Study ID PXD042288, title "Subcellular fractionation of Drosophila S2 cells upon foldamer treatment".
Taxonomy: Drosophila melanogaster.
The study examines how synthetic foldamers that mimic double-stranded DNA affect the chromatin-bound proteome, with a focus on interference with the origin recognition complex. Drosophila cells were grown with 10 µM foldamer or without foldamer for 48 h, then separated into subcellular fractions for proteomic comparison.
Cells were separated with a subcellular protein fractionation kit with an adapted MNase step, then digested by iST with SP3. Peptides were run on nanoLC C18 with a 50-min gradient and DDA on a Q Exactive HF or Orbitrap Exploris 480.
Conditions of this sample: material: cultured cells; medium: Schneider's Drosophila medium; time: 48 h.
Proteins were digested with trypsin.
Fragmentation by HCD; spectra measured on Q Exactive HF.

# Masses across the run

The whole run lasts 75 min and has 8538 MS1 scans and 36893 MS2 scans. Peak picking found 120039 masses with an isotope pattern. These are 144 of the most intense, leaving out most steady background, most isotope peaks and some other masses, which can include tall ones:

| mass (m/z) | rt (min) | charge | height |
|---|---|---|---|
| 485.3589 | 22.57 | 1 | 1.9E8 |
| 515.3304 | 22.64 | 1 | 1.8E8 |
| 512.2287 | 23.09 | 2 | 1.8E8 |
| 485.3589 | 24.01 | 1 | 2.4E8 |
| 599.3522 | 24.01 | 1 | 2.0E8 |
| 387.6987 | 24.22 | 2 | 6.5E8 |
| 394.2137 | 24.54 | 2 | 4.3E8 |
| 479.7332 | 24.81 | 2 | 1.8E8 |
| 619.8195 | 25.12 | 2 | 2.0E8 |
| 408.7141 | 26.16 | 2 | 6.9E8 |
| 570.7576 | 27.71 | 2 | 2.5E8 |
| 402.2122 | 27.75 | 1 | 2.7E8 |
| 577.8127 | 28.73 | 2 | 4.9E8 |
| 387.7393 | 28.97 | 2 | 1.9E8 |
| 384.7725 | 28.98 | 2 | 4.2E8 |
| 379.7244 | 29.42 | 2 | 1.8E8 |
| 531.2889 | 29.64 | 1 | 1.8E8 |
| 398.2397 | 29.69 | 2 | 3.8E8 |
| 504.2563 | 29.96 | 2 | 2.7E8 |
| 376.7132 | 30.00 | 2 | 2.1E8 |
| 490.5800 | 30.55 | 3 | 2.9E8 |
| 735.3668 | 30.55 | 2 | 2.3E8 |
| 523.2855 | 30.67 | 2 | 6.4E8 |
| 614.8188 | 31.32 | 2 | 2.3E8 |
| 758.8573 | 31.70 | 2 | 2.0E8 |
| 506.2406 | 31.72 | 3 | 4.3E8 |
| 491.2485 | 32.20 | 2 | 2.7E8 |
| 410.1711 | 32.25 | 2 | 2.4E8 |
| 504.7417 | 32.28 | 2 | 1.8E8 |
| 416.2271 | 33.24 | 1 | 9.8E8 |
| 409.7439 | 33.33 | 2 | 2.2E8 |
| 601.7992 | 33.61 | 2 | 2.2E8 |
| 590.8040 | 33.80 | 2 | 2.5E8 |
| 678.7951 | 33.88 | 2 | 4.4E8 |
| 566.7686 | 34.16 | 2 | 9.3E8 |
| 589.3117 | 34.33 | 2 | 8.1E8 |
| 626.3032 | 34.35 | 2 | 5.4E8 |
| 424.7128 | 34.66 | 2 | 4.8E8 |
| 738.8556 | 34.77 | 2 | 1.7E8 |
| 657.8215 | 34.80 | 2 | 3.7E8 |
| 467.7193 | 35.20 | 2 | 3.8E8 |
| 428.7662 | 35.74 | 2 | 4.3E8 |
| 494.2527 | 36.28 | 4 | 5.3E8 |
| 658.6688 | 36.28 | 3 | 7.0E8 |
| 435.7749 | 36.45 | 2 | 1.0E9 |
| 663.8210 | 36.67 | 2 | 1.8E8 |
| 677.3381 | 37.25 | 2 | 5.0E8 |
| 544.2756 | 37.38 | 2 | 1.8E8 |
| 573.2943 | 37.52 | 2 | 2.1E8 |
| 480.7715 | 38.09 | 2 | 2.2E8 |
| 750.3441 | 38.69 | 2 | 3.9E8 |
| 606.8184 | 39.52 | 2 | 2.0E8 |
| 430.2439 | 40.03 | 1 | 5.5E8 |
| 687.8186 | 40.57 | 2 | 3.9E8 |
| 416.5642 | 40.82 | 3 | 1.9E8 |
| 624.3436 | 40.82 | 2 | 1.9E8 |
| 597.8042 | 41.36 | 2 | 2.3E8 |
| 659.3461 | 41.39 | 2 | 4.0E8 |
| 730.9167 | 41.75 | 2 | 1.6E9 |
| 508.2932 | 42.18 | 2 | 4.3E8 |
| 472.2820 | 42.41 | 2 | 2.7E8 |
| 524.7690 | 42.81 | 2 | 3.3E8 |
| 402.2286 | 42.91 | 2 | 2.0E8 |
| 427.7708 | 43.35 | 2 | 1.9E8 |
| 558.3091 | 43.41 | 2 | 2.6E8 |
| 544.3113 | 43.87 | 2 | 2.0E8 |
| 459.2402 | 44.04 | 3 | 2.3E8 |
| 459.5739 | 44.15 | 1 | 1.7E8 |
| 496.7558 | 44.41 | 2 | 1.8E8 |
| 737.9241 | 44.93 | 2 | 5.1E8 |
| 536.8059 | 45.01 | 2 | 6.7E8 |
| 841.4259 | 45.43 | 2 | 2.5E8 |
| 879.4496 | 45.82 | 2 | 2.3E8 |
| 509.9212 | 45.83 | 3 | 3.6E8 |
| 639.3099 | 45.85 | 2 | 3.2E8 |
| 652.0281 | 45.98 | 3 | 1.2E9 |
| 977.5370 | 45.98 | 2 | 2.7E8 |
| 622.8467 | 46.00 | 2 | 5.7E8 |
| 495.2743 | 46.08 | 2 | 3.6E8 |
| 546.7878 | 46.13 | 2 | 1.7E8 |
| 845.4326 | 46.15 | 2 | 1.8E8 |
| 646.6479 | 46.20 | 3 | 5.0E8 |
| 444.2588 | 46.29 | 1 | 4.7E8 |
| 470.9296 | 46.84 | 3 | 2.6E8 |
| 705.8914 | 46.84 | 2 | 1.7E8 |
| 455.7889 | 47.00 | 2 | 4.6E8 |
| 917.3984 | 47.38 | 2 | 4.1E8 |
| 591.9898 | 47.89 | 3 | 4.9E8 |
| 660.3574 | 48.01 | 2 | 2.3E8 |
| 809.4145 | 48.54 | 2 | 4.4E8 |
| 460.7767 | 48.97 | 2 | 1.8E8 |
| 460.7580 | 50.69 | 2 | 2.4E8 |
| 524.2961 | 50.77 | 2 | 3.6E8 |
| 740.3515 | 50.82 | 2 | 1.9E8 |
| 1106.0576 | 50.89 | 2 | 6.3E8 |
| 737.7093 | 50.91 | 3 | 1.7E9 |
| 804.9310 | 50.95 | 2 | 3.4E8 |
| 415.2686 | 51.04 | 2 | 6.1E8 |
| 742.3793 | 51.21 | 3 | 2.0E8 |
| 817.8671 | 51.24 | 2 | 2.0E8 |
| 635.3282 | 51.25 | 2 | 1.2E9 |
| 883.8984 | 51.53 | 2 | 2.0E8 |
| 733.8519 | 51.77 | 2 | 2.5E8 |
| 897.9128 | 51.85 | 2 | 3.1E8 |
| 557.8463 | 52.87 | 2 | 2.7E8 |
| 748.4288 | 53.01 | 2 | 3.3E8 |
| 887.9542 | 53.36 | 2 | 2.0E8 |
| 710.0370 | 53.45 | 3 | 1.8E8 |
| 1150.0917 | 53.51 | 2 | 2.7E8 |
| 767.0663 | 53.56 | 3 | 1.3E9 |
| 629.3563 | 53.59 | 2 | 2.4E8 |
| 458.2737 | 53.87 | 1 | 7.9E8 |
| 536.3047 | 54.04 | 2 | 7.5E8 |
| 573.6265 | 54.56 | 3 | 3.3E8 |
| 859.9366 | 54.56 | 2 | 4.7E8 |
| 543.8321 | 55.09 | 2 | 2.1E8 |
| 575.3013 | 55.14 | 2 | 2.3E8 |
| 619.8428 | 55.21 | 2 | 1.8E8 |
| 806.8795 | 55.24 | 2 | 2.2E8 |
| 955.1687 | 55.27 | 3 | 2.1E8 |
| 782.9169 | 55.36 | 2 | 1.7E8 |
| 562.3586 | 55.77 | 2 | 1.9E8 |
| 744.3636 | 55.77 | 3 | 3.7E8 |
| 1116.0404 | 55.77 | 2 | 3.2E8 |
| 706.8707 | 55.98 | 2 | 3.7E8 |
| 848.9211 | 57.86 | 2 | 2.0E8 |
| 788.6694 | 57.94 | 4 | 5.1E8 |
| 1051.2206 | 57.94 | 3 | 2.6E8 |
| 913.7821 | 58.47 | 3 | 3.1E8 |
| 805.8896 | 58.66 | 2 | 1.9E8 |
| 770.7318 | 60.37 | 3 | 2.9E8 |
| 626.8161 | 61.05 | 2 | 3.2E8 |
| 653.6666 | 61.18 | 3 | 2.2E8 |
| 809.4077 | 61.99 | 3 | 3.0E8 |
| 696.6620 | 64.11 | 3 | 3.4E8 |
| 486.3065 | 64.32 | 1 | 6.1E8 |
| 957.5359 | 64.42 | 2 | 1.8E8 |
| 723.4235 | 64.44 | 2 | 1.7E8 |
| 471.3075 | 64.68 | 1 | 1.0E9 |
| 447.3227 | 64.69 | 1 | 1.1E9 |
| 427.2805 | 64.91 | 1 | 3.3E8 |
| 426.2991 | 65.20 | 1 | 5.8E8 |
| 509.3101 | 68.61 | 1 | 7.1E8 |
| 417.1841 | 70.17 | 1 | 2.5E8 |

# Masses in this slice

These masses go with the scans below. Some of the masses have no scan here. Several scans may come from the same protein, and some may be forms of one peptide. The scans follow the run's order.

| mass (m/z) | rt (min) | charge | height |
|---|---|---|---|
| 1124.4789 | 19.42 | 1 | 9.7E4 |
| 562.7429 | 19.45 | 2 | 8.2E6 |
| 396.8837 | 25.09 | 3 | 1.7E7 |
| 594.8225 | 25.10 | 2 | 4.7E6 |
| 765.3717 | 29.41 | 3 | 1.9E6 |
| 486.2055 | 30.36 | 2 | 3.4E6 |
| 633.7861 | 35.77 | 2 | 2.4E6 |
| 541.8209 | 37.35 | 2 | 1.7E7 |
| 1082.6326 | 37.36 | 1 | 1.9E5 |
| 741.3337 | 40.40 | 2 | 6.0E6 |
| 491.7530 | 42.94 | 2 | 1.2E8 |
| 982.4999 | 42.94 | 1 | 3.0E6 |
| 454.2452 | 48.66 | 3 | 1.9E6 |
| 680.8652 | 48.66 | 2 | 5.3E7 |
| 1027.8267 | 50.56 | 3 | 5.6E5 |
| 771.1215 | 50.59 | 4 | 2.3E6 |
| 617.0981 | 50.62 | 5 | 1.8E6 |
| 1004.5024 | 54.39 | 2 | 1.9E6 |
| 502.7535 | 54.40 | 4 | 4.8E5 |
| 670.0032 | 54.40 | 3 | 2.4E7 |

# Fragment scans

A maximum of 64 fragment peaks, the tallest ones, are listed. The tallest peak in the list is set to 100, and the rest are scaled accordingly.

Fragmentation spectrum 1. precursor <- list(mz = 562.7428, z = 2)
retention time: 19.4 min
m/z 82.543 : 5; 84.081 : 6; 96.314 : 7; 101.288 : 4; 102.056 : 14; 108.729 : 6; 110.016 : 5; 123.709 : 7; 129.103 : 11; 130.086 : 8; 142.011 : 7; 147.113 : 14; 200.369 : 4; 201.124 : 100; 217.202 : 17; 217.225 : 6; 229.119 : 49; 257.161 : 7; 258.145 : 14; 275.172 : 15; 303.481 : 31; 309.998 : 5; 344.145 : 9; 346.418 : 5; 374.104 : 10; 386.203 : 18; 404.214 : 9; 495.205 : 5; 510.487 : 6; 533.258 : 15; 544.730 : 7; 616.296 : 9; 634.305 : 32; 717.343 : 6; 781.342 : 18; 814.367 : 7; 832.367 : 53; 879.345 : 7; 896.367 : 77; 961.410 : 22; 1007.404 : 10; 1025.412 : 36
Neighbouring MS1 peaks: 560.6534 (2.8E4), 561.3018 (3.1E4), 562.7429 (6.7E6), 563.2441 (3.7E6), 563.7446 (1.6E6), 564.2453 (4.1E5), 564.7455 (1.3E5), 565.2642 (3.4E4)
Best hit: VEDM[Oxidation]TEEQK
Reliability: secure
Protein: Stress-induced-phosphoprotein 1 (Stip1, Q9VPN5)
Fragment ions: 84.08 K-NH3 immonium | 102.06 E immonium | 129.10 y1-H2O | 130.09 y1-NH3 | 147.11 y1 | 201.12 a2 | 229.12 b2 | 257.16 y2-H2O | 258.15 y2-NH3 | 275.17 y2 | 344.15 b3 | 386.20 y3-H2O | 404.21 y3 | 533.26 y4 | 616.30 y5-H2O | 634.31 y5 | 717.34 y6-CH4SO | 781.34 y6 | 832.37 y7-CH4SO | 879.35 y7-NH3 | 896.37 y7 | 961.41 y8-CH4SO | 1007.40 y8-H2O | 1025.41 y8

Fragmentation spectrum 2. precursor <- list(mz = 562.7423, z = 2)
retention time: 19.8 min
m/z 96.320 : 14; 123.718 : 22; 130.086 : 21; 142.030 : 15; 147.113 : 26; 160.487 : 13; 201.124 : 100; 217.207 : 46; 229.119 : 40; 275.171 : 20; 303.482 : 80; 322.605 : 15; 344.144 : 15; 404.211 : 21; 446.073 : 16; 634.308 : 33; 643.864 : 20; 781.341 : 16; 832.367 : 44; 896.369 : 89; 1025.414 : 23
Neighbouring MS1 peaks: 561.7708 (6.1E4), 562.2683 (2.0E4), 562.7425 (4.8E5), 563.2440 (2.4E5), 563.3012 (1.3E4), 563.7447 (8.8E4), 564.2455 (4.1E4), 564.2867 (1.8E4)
Same precursor as scan 1 and at about the same time. Shared peaks include scan 1's b3, y1, y2, y3, y5, y6, y7 and y8.
Best hit: VEDM[Oxidation]TEEQK
Reliability: secure
Protein: Stress-induced-phosphoprotein 1 (Stip1, Q9VPN5)
Fragment ions: 130.09 y1-NH3 | 147.11 y1 | 201.12 a2 | 229.12 b2 | 275.17 y2 | 344.14 b3 | 404.21 y3 | 634.31 y5 | 781.34 y6 | 832.37 y7-CH4SO | 896.37 y7 | 1025.41 y8

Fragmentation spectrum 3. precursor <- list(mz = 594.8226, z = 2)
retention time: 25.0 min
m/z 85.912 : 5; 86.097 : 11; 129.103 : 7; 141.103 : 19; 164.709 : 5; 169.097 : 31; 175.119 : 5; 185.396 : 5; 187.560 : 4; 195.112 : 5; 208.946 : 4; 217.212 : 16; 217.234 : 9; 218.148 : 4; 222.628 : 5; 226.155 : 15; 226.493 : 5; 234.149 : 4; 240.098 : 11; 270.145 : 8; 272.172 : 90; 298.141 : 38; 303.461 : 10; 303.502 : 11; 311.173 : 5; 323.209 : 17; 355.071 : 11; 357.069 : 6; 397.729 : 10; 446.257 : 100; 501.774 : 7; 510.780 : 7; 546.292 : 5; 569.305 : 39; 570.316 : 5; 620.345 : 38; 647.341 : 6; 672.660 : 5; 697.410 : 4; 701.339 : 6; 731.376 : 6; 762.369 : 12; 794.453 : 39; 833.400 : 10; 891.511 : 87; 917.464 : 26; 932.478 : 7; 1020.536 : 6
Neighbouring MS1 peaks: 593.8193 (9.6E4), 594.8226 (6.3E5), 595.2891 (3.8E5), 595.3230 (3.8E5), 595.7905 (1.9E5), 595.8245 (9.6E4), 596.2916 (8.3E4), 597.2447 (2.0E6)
Best hit: PAEPPKPAEPR
Reliability: secure
Protein: Stress-induced-phosphoprotein 1 (Stip1, Q9VPN5)
Fragment ions: 141.10 a2 | 169.10 b2 | 175.12 y1 | 195.11 PP internal | 226.16 PK internal | 270.15 a3 | 272.17 y2 | 298.14 b3 | 323.21 PPK internal | 397.73 y7 2+ | 446.26 y8 2+ | 501.77 y9-H2O 2+ | 510.78 y9 2+ | 546.29 y10 2+ | 569.31 y5 | 620.35 b6 | 697.41 y6 | 794.45 y7 | 891.51 y8 | 917.46 b9 | 1020.54 y9

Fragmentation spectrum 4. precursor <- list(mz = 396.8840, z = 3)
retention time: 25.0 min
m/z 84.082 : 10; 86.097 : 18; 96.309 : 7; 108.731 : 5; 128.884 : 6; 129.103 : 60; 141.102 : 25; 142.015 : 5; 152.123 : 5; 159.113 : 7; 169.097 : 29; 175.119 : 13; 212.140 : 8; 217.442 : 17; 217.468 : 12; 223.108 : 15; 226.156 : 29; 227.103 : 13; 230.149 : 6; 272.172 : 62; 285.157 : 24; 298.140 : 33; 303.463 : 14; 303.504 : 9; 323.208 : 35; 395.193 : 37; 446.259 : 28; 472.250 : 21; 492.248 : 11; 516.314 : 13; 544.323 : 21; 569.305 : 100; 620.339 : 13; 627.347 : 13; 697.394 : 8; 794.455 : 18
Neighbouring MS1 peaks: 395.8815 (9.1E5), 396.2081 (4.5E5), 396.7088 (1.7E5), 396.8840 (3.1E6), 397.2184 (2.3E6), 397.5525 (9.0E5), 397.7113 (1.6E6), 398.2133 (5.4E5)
Same neutral mass as scan 3, in a different charge state and at about the same time. Shared peaks include scan 3's b3, b6, y1, y2, y5, y6, y7 and y8 2+.
Best hit: PAEPPKPAEPR
Reliability: secure
Protein: Stress-induced-phosphoprotein 1 (Stip1, Q9VPN5)
Fragment ions: 84.08 K-NH3 immonium | 141.10 a2 | 169.10 b2 | 175.12 y1 | 226.16 PK internal | 227.10 EP internal | 272.17 y2 | 285.16 y5 2+ | 298.14 b3 | 323.21 PPK internal | 395.19 b4 | 446.26 y8 2+ | 472.25 y4 | 492.25 b5 | 569.31 y5 | 620.34 b6 | 697.39 y6 | 794.46 y7

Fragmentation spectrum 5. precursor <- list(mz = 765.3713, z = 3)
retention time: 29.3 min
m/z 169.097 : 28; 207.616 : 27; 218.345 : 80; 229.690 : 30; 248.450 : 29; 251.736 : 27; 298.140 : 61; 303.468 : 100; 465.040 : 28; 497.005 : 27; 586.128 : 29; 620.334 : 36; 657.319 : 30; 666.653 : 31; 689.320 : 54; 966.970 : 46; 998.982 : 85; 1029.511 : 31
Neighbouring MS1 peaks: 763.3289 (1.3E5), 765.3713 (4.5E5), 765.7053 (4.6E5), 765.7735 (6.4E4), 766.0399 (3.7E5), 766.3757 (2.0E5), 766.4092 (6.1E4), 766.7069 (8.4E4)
Compared with scan 3, this peptide measures about 1105.46 Da heavier. The peaks in common include that scan's b2, b3 and b6. Shifted by that mass, divided by the ion's charge: scan 3's y8 2+ to 998.98 (y17 2+ here).
Best hit: PAEPPKPAEPRVEDM[Oxidation]TEEQK
Reliability: uncertain
Protein: Stress-induced-phosphoprotein 1 (Stip1, Q9VPN5), if the peptide is right
Fragment ions: 169.10 b2 | 298.14 b3 | 620.33 b6 | 657.32 y11-CH4SO 2+ | 689.32 y11 2+ | 998.98 y17 2+

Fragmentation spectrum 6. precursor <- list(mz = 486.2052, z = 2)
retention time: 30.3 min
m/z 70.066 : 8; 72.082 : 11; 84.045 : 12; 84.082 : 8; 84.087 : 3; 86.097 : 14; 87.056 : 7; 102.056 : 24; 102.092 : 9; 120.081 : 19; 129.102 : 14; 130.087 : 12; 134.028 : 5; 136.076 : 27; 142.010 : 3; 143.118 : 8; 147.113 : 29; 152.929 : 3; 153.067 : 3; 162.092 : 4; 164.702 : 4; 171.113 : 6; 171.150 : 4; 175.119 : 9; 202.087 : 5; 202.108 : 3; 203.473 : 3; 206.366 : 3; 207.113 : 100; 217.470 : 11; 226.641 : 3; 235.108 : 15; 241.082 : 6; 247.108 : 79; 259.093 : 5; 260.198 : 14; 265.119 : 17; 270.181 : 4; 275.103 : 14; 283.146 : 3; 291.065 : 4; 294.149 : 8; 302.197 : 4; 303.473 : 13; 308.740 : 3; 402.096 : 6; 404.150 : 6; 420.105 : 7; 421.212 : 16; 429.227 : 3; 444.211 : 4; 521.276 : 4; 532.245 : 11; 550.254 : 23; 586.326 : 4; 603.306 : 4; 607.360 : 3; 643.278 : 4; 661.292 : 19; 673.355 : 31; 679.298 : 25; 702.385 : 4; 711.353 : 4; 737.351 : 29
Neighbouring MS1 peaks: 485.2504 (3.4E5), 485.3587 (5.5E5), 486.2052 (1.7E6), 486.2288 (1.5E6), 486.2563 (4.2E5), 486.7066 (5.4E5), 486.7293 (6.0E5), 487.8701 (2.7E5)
Best hit: EYEEC[+58.0055]IK
Reliability: probable
Protein: Stress-induced-phosphoprotein 1 (Stip1, Q9VPN5)
Fragment ions: 84.05 E-H2O immonium | 84.08 K-NH3 immonium | 86.10 L/I immonium | 102.06 a1 | 129.10 y1-H2O | 130.09 y1-NH3 | 136.08 Y immonium | 147.11 y1 | 260.20 y2 | 265.12 a2 | 275.10 b2-H2O | 402.10 EEC[+58.0055]-H2O internal | 404.15 b3-H2O | 420.11 EEC[+58.0055] internal | 421.21 y3 | 532.25 y4-H2O | 550.25 y4 | 661.29 y5-H2O | 679.30 y5

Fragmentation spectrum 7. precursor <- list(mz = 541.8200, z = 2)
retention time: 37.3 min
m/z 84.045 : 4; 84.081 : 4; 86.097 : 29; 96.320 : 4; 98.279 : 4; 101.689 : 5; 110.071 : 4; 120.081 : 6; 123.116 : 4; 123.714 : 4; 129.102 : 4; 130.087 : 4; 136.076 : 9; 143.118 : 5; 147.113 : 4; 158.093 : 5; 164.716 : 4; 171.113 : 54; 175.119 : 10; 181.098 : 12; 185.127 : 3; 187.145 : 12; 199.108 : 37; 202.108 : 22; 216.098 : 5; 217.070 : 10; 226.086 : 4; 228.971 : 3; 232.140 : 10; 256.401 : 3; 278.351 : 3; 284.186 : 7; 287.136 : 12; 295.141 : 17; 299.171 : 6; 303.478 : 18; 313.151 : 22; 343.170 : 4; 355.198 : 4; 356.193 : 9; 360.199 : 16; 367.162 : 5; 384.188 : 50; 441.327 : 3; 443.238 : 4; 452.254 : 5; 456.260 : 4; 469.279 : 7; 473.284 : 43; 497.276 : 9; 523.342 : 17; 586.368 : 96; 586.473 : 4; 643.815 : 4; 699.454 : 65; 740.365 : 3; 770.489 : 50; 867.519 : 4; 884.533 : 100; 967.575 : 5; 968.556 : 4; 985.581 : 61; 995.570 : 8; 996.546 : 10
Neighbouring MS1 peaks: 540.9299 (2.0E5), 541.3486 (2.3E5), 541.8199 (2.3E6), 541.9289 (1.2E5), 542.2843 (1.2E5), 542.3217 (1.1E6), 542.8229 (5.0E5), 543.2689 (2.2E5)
Best hit: PTNAILLQGR
Reliability: secure
Protein: Stress-induced-phosphoprotein 1 (Stip1, Q9VPN5)
Fragment ions: 84.05 Q-NH3 immonium | 86.10 L/I immonium | 158.09 y1-NH3 | 171.11 a2 | 175.12 y1 | 181.10 b2-H2O | 185.13 AI internal | 199.11 b2 | 216.10 TN internal | 232.14 y2 | 287.14 TNA internal | 295.14 b3-H2O | 299.17 NAI internal | 313.15 b3 | 343.17 y3-NH3 | 356.19 a4 | 360.20 y3 | 367.16 b4-NH3 | 384.19 b4 | 456.26 y4-NH3 | 469.28 a5 | 473.28 y4 | 497.28 b5 | 586.37 y5 | 699.45 y6 | 770.49 y7 | 884.53 y8 | 967.58 y9-H2O | 968.56 y9-NH3 | 985.58 y9

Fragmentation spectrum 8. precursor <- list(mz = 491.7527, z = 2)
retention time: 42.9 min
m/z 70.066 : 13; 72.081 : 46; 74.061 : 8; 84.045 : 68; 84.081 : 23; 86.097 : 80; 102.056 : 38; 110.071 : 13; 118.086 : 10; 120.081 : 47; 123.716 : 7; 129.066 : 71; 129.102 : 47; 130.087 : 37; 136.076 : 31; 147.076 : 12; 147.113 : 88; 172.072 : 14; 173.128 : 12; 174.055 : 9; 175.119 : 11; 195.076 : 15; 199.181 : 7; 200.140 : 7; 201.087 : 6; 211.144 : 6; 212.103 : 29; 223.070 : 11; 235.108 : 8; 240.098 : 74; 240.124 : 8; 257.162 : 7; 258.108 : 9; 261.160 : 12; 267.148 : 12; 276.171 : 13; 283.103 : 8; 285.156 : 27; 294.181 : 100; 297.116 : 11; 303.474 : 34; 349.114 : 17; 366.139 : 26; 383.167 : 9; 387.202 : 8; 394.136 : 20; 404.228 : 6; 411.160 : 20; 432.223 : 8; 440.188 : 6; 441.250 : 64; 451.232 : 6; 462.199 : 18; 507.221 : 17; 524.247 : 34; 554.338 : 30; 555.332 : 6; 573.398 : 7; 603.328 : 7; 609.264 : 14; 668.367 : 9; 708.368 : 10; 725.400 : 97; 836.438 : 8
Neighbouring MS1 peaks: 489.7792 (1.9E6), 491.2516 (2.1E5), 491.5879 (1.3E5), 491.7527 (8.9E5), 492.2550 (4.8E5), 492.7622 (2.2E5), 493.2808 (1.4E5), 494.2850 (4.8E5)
Best hit: EQGNLFFK
Reliability: secure
Protein: Stress-induced-phosphoprotein 1 (Stip1, Q9VPN5)
Fragment ions: 84.05 E-H2O immonium | 84.08 K-NH3 immonium | 86.10 L/I immonium | 102.06 a1 | 120.08 F immonium | 129.10 y1-H2O | 130.09 y1-NH3 | 147.11 y1 | 172.07 GN internal | 240.10 b2-H2O | 258.11 b2 | 261.16 LF internal | 276.17 y2-H2O | 285.16 GNL internal | 294.18 y2 | 297.12 b3-H2O | 411.16 b4-H2O | 432.22 GNLF internal | 441.25 y3 | 524.25 b5-H2O | 554.34 y4 | 668.37 y5 | 708.37 y6-NH3 | 725.40 y6 | 836.44 y7-NH3

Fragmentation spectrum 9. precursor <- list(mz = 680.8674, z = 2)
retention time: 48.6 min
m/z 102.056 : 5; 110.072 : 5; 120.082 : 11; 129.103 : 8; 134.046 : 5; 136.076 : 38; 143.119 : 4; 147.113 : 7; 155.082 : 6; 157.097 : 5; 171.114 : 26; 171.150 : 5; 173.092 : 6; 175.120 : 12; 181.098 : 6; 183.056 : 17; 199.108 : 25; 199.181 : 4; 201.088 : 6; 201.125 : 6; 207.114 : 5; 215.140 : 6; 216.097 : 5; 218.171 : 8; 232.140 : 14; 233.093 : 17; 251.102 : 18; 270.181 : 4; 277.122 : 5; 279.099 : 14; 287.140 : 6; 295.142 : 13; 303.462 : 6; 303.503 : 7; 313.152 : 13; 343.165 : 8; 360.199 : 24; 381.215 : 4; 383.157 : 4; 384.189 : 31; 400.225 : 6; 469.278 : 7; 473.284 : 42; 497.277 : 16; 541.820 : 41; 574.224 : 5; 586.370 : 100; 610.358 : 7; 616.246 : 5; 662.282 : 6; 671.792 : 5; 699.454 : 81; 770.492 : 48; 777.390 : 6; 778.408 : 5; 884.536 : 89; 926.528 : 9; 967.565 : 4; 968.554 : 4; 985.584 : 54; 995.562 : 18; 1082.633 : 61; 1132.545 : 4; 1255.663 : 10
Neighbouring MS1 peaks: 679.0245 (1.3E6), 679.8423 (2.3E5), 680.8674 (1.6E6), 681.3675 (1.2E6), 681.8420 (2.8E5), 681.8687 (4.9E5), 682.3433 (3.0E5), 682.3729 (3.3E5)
Against scan 7, this peptide measures about 278.09 Da heavier. Shared peaks include that scan's y2, y3, y4, y5, y6, y7, y8 and y9. Shifted by that mass: that scan's b4 to 662.28 (b6 here).
Best hit: YDPTNAILLQGR
Reliability: secure
Protein: Stress-induced-phosphoprotein 1 (Stip1, Q9VPN5)
Fragment ions: 136.08 Y immonium | 171.11 PT-CO internal | 175.12 y1 | 181.10 PT-H2O internal | 199.11 PT internal | 216.10 TN internal | 232.14 y2 | 251.10 a2 | 279.10 b2 | 295.14 PTN-H2O internal | 313.15 PTN internal | 360.20 y3 | 384.19 PTNA internal | 473.28 y4 | 497.28 PTNAI internal | 541.82 y10 2+ | 586.37 y5 | 610.36 PTNAIL internal | 662.28 b6 | 699.45 y6 | 770.49 y7 | 884.54 y8 | 967.57 y9-H2O | 968.55 y9-NH3 | 985.58 y9 | 1082.63 y10

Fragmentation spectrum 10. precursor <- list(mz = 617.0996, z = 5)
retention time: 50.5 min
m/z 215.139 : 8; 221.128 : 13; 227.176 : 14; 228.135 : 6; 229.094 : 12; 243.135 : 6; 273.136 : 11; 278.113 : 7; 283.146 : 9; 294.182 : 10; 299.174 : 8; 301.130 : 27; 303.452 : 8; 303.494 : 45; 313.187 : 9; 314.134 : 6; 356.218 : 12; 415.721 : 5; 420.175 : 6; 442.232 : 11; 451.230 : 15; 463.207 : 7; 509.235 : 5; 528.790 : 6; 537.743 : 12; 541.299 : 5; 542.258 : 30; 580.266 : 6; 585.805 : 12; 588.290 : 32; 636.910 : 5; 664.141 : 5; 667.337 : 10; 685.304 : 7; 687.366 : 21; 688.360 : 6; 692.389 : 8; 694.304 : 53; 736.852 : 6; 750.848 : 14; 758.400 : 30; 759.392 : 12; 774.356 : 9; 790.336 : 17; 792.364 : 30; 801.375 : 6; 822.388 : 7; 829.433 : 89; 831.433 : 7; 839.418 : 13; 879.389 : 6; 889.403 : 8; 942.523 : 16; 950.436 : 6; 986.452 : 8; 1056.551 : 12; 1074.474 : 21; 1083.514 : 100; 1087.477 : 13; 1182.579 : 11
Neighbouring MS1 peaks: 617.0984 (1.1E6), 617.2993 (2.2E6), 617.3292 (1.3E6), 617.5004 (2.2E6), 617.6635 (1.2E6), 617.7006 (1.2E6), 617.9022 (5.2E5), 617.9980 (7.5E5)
Best hit: HYHAAIEHDPTDITFYNNIAAVHFER
Reliability: secure
Protein: Stress-induced-phosphoprotein 1 (Stip1, Q9VPN5)
Fragment ions: 215.14 IT internal | 228.14 NI internal | 229.09 NN internal | 243.14 IE internal | 273.14 a2 | 278.11 YN internal | 299.17 NIA internal | 301.13 b2 | 314.13 DPT internal | 420.18 b3-H2O | 451.23 y3 | 463.21 b12 3+ | 509.24 b4 | 528.79 y9 2+ | 537.74 b9 2+ | 580.27 b5 | 585.81 y10 2+ | 588.29 y4 | 667.34 y11 2+ | 685.30 b12-H2O 2+ | 687.37 y5 | 694.30 b12 2+ | 750.85 b13 2+ | 758.40 y6 | 792.36 b14-H2O 2+ | 801.38 b14 2+ | 822.39 b7 | 829.43 y7 | 839.42 y14-NH3 2+ | 942.52 y8 | 1056.55 y9 | 1074.47 b9
Probable co-eluting peptide: LLEIAQVPPEHVDDFK, 3+, precursor 617.33. Ions: 227.18 b2 | 294.18 y2 | 356.22 b3 | 889.40 y7 | 1083.51 y9 | 1182.58 y10

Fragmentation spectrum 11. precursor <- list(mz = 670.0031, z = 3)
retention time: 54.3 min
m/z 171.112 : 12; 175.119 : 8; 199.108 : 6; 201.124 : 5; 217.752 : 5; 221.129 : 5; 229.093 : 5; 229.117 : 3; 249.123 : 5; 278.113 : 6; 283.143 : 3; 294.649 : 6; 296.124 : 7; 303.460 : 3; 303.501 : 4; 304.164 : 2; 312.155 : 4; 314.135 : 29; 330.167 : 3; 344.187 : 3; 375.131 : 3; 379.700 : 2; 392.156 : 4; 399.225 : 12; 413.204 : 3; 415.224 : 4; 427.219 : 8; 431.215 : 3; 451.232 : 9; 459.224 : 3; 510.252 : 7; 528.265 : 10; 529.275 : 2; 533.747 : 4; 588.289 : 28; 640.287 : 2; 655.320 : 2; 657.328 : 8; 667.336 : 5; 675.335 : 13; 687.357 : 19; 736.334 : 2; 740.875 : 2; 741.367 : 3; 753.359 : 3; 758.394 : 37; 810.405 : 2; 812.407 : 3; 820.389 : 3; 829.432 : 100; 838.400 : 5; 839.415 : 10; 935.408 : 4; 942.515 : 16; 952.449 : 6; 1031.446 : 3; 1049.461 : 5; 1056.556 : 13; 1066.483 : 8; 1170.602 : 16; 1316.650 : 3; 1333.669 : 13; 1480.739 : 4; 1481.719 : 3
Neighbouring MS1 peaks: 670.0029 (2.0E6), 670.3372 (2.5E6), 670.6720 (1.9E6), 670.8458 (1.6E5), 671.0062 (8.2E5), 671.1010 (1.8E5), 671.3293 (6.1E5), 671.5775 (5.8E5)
Compared with scan 10, this peptide measures about 1073.47 Da lighter. Shared peaks include scan 10's y3, y4, y5, y6, y7, y8, y9 and y11 2+.
Best hit: PTDITFYNNIAAVHFER
Reliability: secure
Protein: Stress-induced-phosphoprotein 1 (Stip1, Q9VPN5)
Fragment ions: 171.11 a2 | 175.12 y1 | 199.11 b2 | 201.12 DI-CO internal | 221.13 TF-CO internal | 229.09 NN internal | 229.12 DI internal | 249.12 TF internal | 278.11 YN internal | 294.65 y4 2+ | 296.12 b3-H2O | 304.16 y2 | 312.16 TDI-H2O internal | 314.14 b3 | 330.17 TDI internal | 344.19 y5 2+ | 379.70 y6 2+ | 392.16 YNN internal | 399.23 a4 | 415.22 y7 2+ | 427.22 b4 | 431.22 TDIT internal | 451.23 y3 | 510.25 b5-H2O | 528.27 b5 | 588.29 y4 | 657.33 b6-H2O | 667.34 y11 2+ | 675.34 b6 | 687.36 y5 | 740.88 y12 2+ | 741.37 y6-NH3 | 758.39 y6 | 810.41 a7 | 812.41 y7-NH3 | 820.39 b7-H2O | 829.43 y7 | 838.40 b7 | 839.42 y14-NH3 2+ | 935.41 b8-NH3 | 942.52 y8 | 952.45 b8 | 1049.46 b9-NH3 | 1056.56 y9 | 1066.48 b9 | 1170.60 y10 | 1316.65 y11-NH3 | 1333.67 y11 | 1480.74 y12

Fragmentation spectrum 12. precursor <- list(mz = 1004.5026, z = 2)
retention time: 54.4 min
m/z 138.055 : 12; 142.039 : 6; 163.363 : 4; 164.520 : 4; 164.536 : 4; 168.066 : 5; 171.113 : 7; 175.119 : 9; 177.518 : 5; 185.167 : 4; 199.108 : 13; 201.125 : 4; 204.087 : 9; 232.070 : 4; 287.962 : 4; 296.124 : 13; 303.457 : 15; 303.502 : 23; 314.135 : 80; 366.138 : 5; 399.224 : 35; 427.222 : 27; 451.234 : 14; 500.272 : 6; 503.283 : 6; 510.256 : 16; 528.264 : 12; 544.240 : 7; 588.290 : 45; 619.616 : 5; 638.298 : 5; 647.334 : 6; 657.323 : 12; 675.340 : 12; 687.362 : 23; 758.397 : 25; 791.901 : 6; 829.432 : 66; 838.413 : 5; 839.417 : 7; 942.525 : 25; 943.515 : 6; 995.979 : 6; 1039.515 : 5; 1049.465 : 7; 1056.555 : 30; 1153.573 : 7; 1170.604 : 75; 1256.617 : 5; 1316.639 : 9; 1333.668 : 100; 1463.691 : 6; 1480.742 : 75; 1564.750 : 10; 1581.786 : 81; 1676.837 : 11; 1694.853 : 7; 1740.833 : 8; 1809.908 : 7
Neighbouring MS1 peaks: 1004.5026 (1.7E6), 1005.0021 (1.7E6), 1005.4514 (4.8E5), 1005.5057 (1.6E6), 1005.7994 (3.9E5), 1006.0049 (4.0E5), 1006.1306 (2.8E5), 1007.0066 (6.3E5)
Same neutral mass as scan 11, at another charge and at about the same time. Recurring here: scan 11's y5, y6, y7, y8, y9, y10, y11 and y12.
Best hit: PTDITFYNNIAAVHFER
Reliability: secure
Protein: Stress-induced-phosphoprotein 1 (Stip1, Q9VPN5)
Fragment ions: 171.11 a2 | 175.12 y1 | 199.11 b2 | 296.12 b3-H2O | 314.14 b3 | 399.22 a4 | 427.22 b4 | 451.23 y3 | 500.27 a5 | 510.26 b5-H2O | 528.26 b5 | 588.29 y4 | 657.32 b6-H2O | 675.34 b6 | 687.36 y5 | 758.40 y6 | 829.43 y7 | 838.41 b7 | 839.42 y14-NH3 2+ | 942.53 y8 | 995.98 precursor-NH3 2+ | 1039.52 y9-NH3 | 1049.47 b9-NH3 | 1056.56 y9 | 1153.57 y10-NH3 | 1170.60 y10 | 1316.64 y11-NH3 | 1333.67 y11 | 1463.69 y12-NH3 | 1480.74 y12 | 1564.75 y13-NH3 | 1581.79 y13 | 1676.84 y14-H2O | 1694.85 y14 | 1809.91 y15

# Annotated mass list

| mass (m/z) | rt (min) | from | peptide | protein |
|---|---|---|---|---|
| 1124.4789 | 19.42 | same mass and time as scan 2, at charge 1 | VEDM[Oxidation]TEEQK | Stip1 |
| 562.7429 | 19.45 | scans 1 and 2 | VEDM[Oxidation]TEEQK | Stip1 |
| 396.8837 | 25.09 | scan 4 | PAEPPKPAEPR | Stip1 |
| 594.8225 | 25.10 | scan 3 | PAEPPKPAEPR | Stip1 |
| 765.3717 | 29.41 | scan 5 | PAEPPKPAEPRVEDM[Oxidation]TEEQK (uncertain) | Stip1, if the peptide is right |
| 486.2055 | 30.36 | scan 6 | EYEEC[+58.0055]IK | Stip1 |
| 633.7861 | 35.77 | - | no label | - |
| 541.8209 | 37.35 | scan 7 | PTNAILLQGR | Stip1 |
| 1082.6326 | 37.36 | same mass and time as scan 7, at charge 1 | PTNAILLQGR | Stip1 |
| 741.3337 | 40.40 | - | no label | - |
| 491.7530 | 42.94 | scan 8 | EQGNLFFK | Stip1 |
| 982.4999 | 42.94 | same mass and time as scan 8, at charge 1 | EQGNLFFK | Stip1 |
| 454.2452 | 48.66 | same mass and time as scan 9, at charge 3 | YDPTNAILLQGR | Stip1 |
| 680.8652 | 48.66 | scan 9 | YDPTNAILLQGR | Stip1 |
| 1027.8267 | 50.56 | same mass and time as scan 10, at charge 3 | HYHAAIEHDPTDITFYNNIAAVHFER | Stip1 |
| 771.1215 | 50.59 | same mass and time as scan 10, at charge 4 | HYHAAIEHDPTDITFYNNIAAVHFER | Stip1 |
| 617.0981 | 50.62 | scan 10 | HYHAAIEHDPTDITFYNNIAAVHFER | Stip1 |
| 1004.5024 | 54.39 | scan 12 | PTDITFYNNIAAVHFER | Stip1 |
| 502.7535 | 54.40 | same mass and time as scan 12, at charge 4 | PTDITFYNNIAAVHFER | Stip1 |
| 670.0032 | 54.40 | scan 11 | PTDITFYNNIAAVHFER | Stip1 |

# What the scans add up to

- Scans 1, 2, 3, 4, 6, 7, 8, 9, 10, 11 and 12: 8 peptides of Stress-induced-phosphoprotein 1 (Stip1, Q9VPN5). These scans cover residues 101-112, 151-170, 197-222, 224-230 and 315-322 of its 490 residues. Scan 5 may belong here too.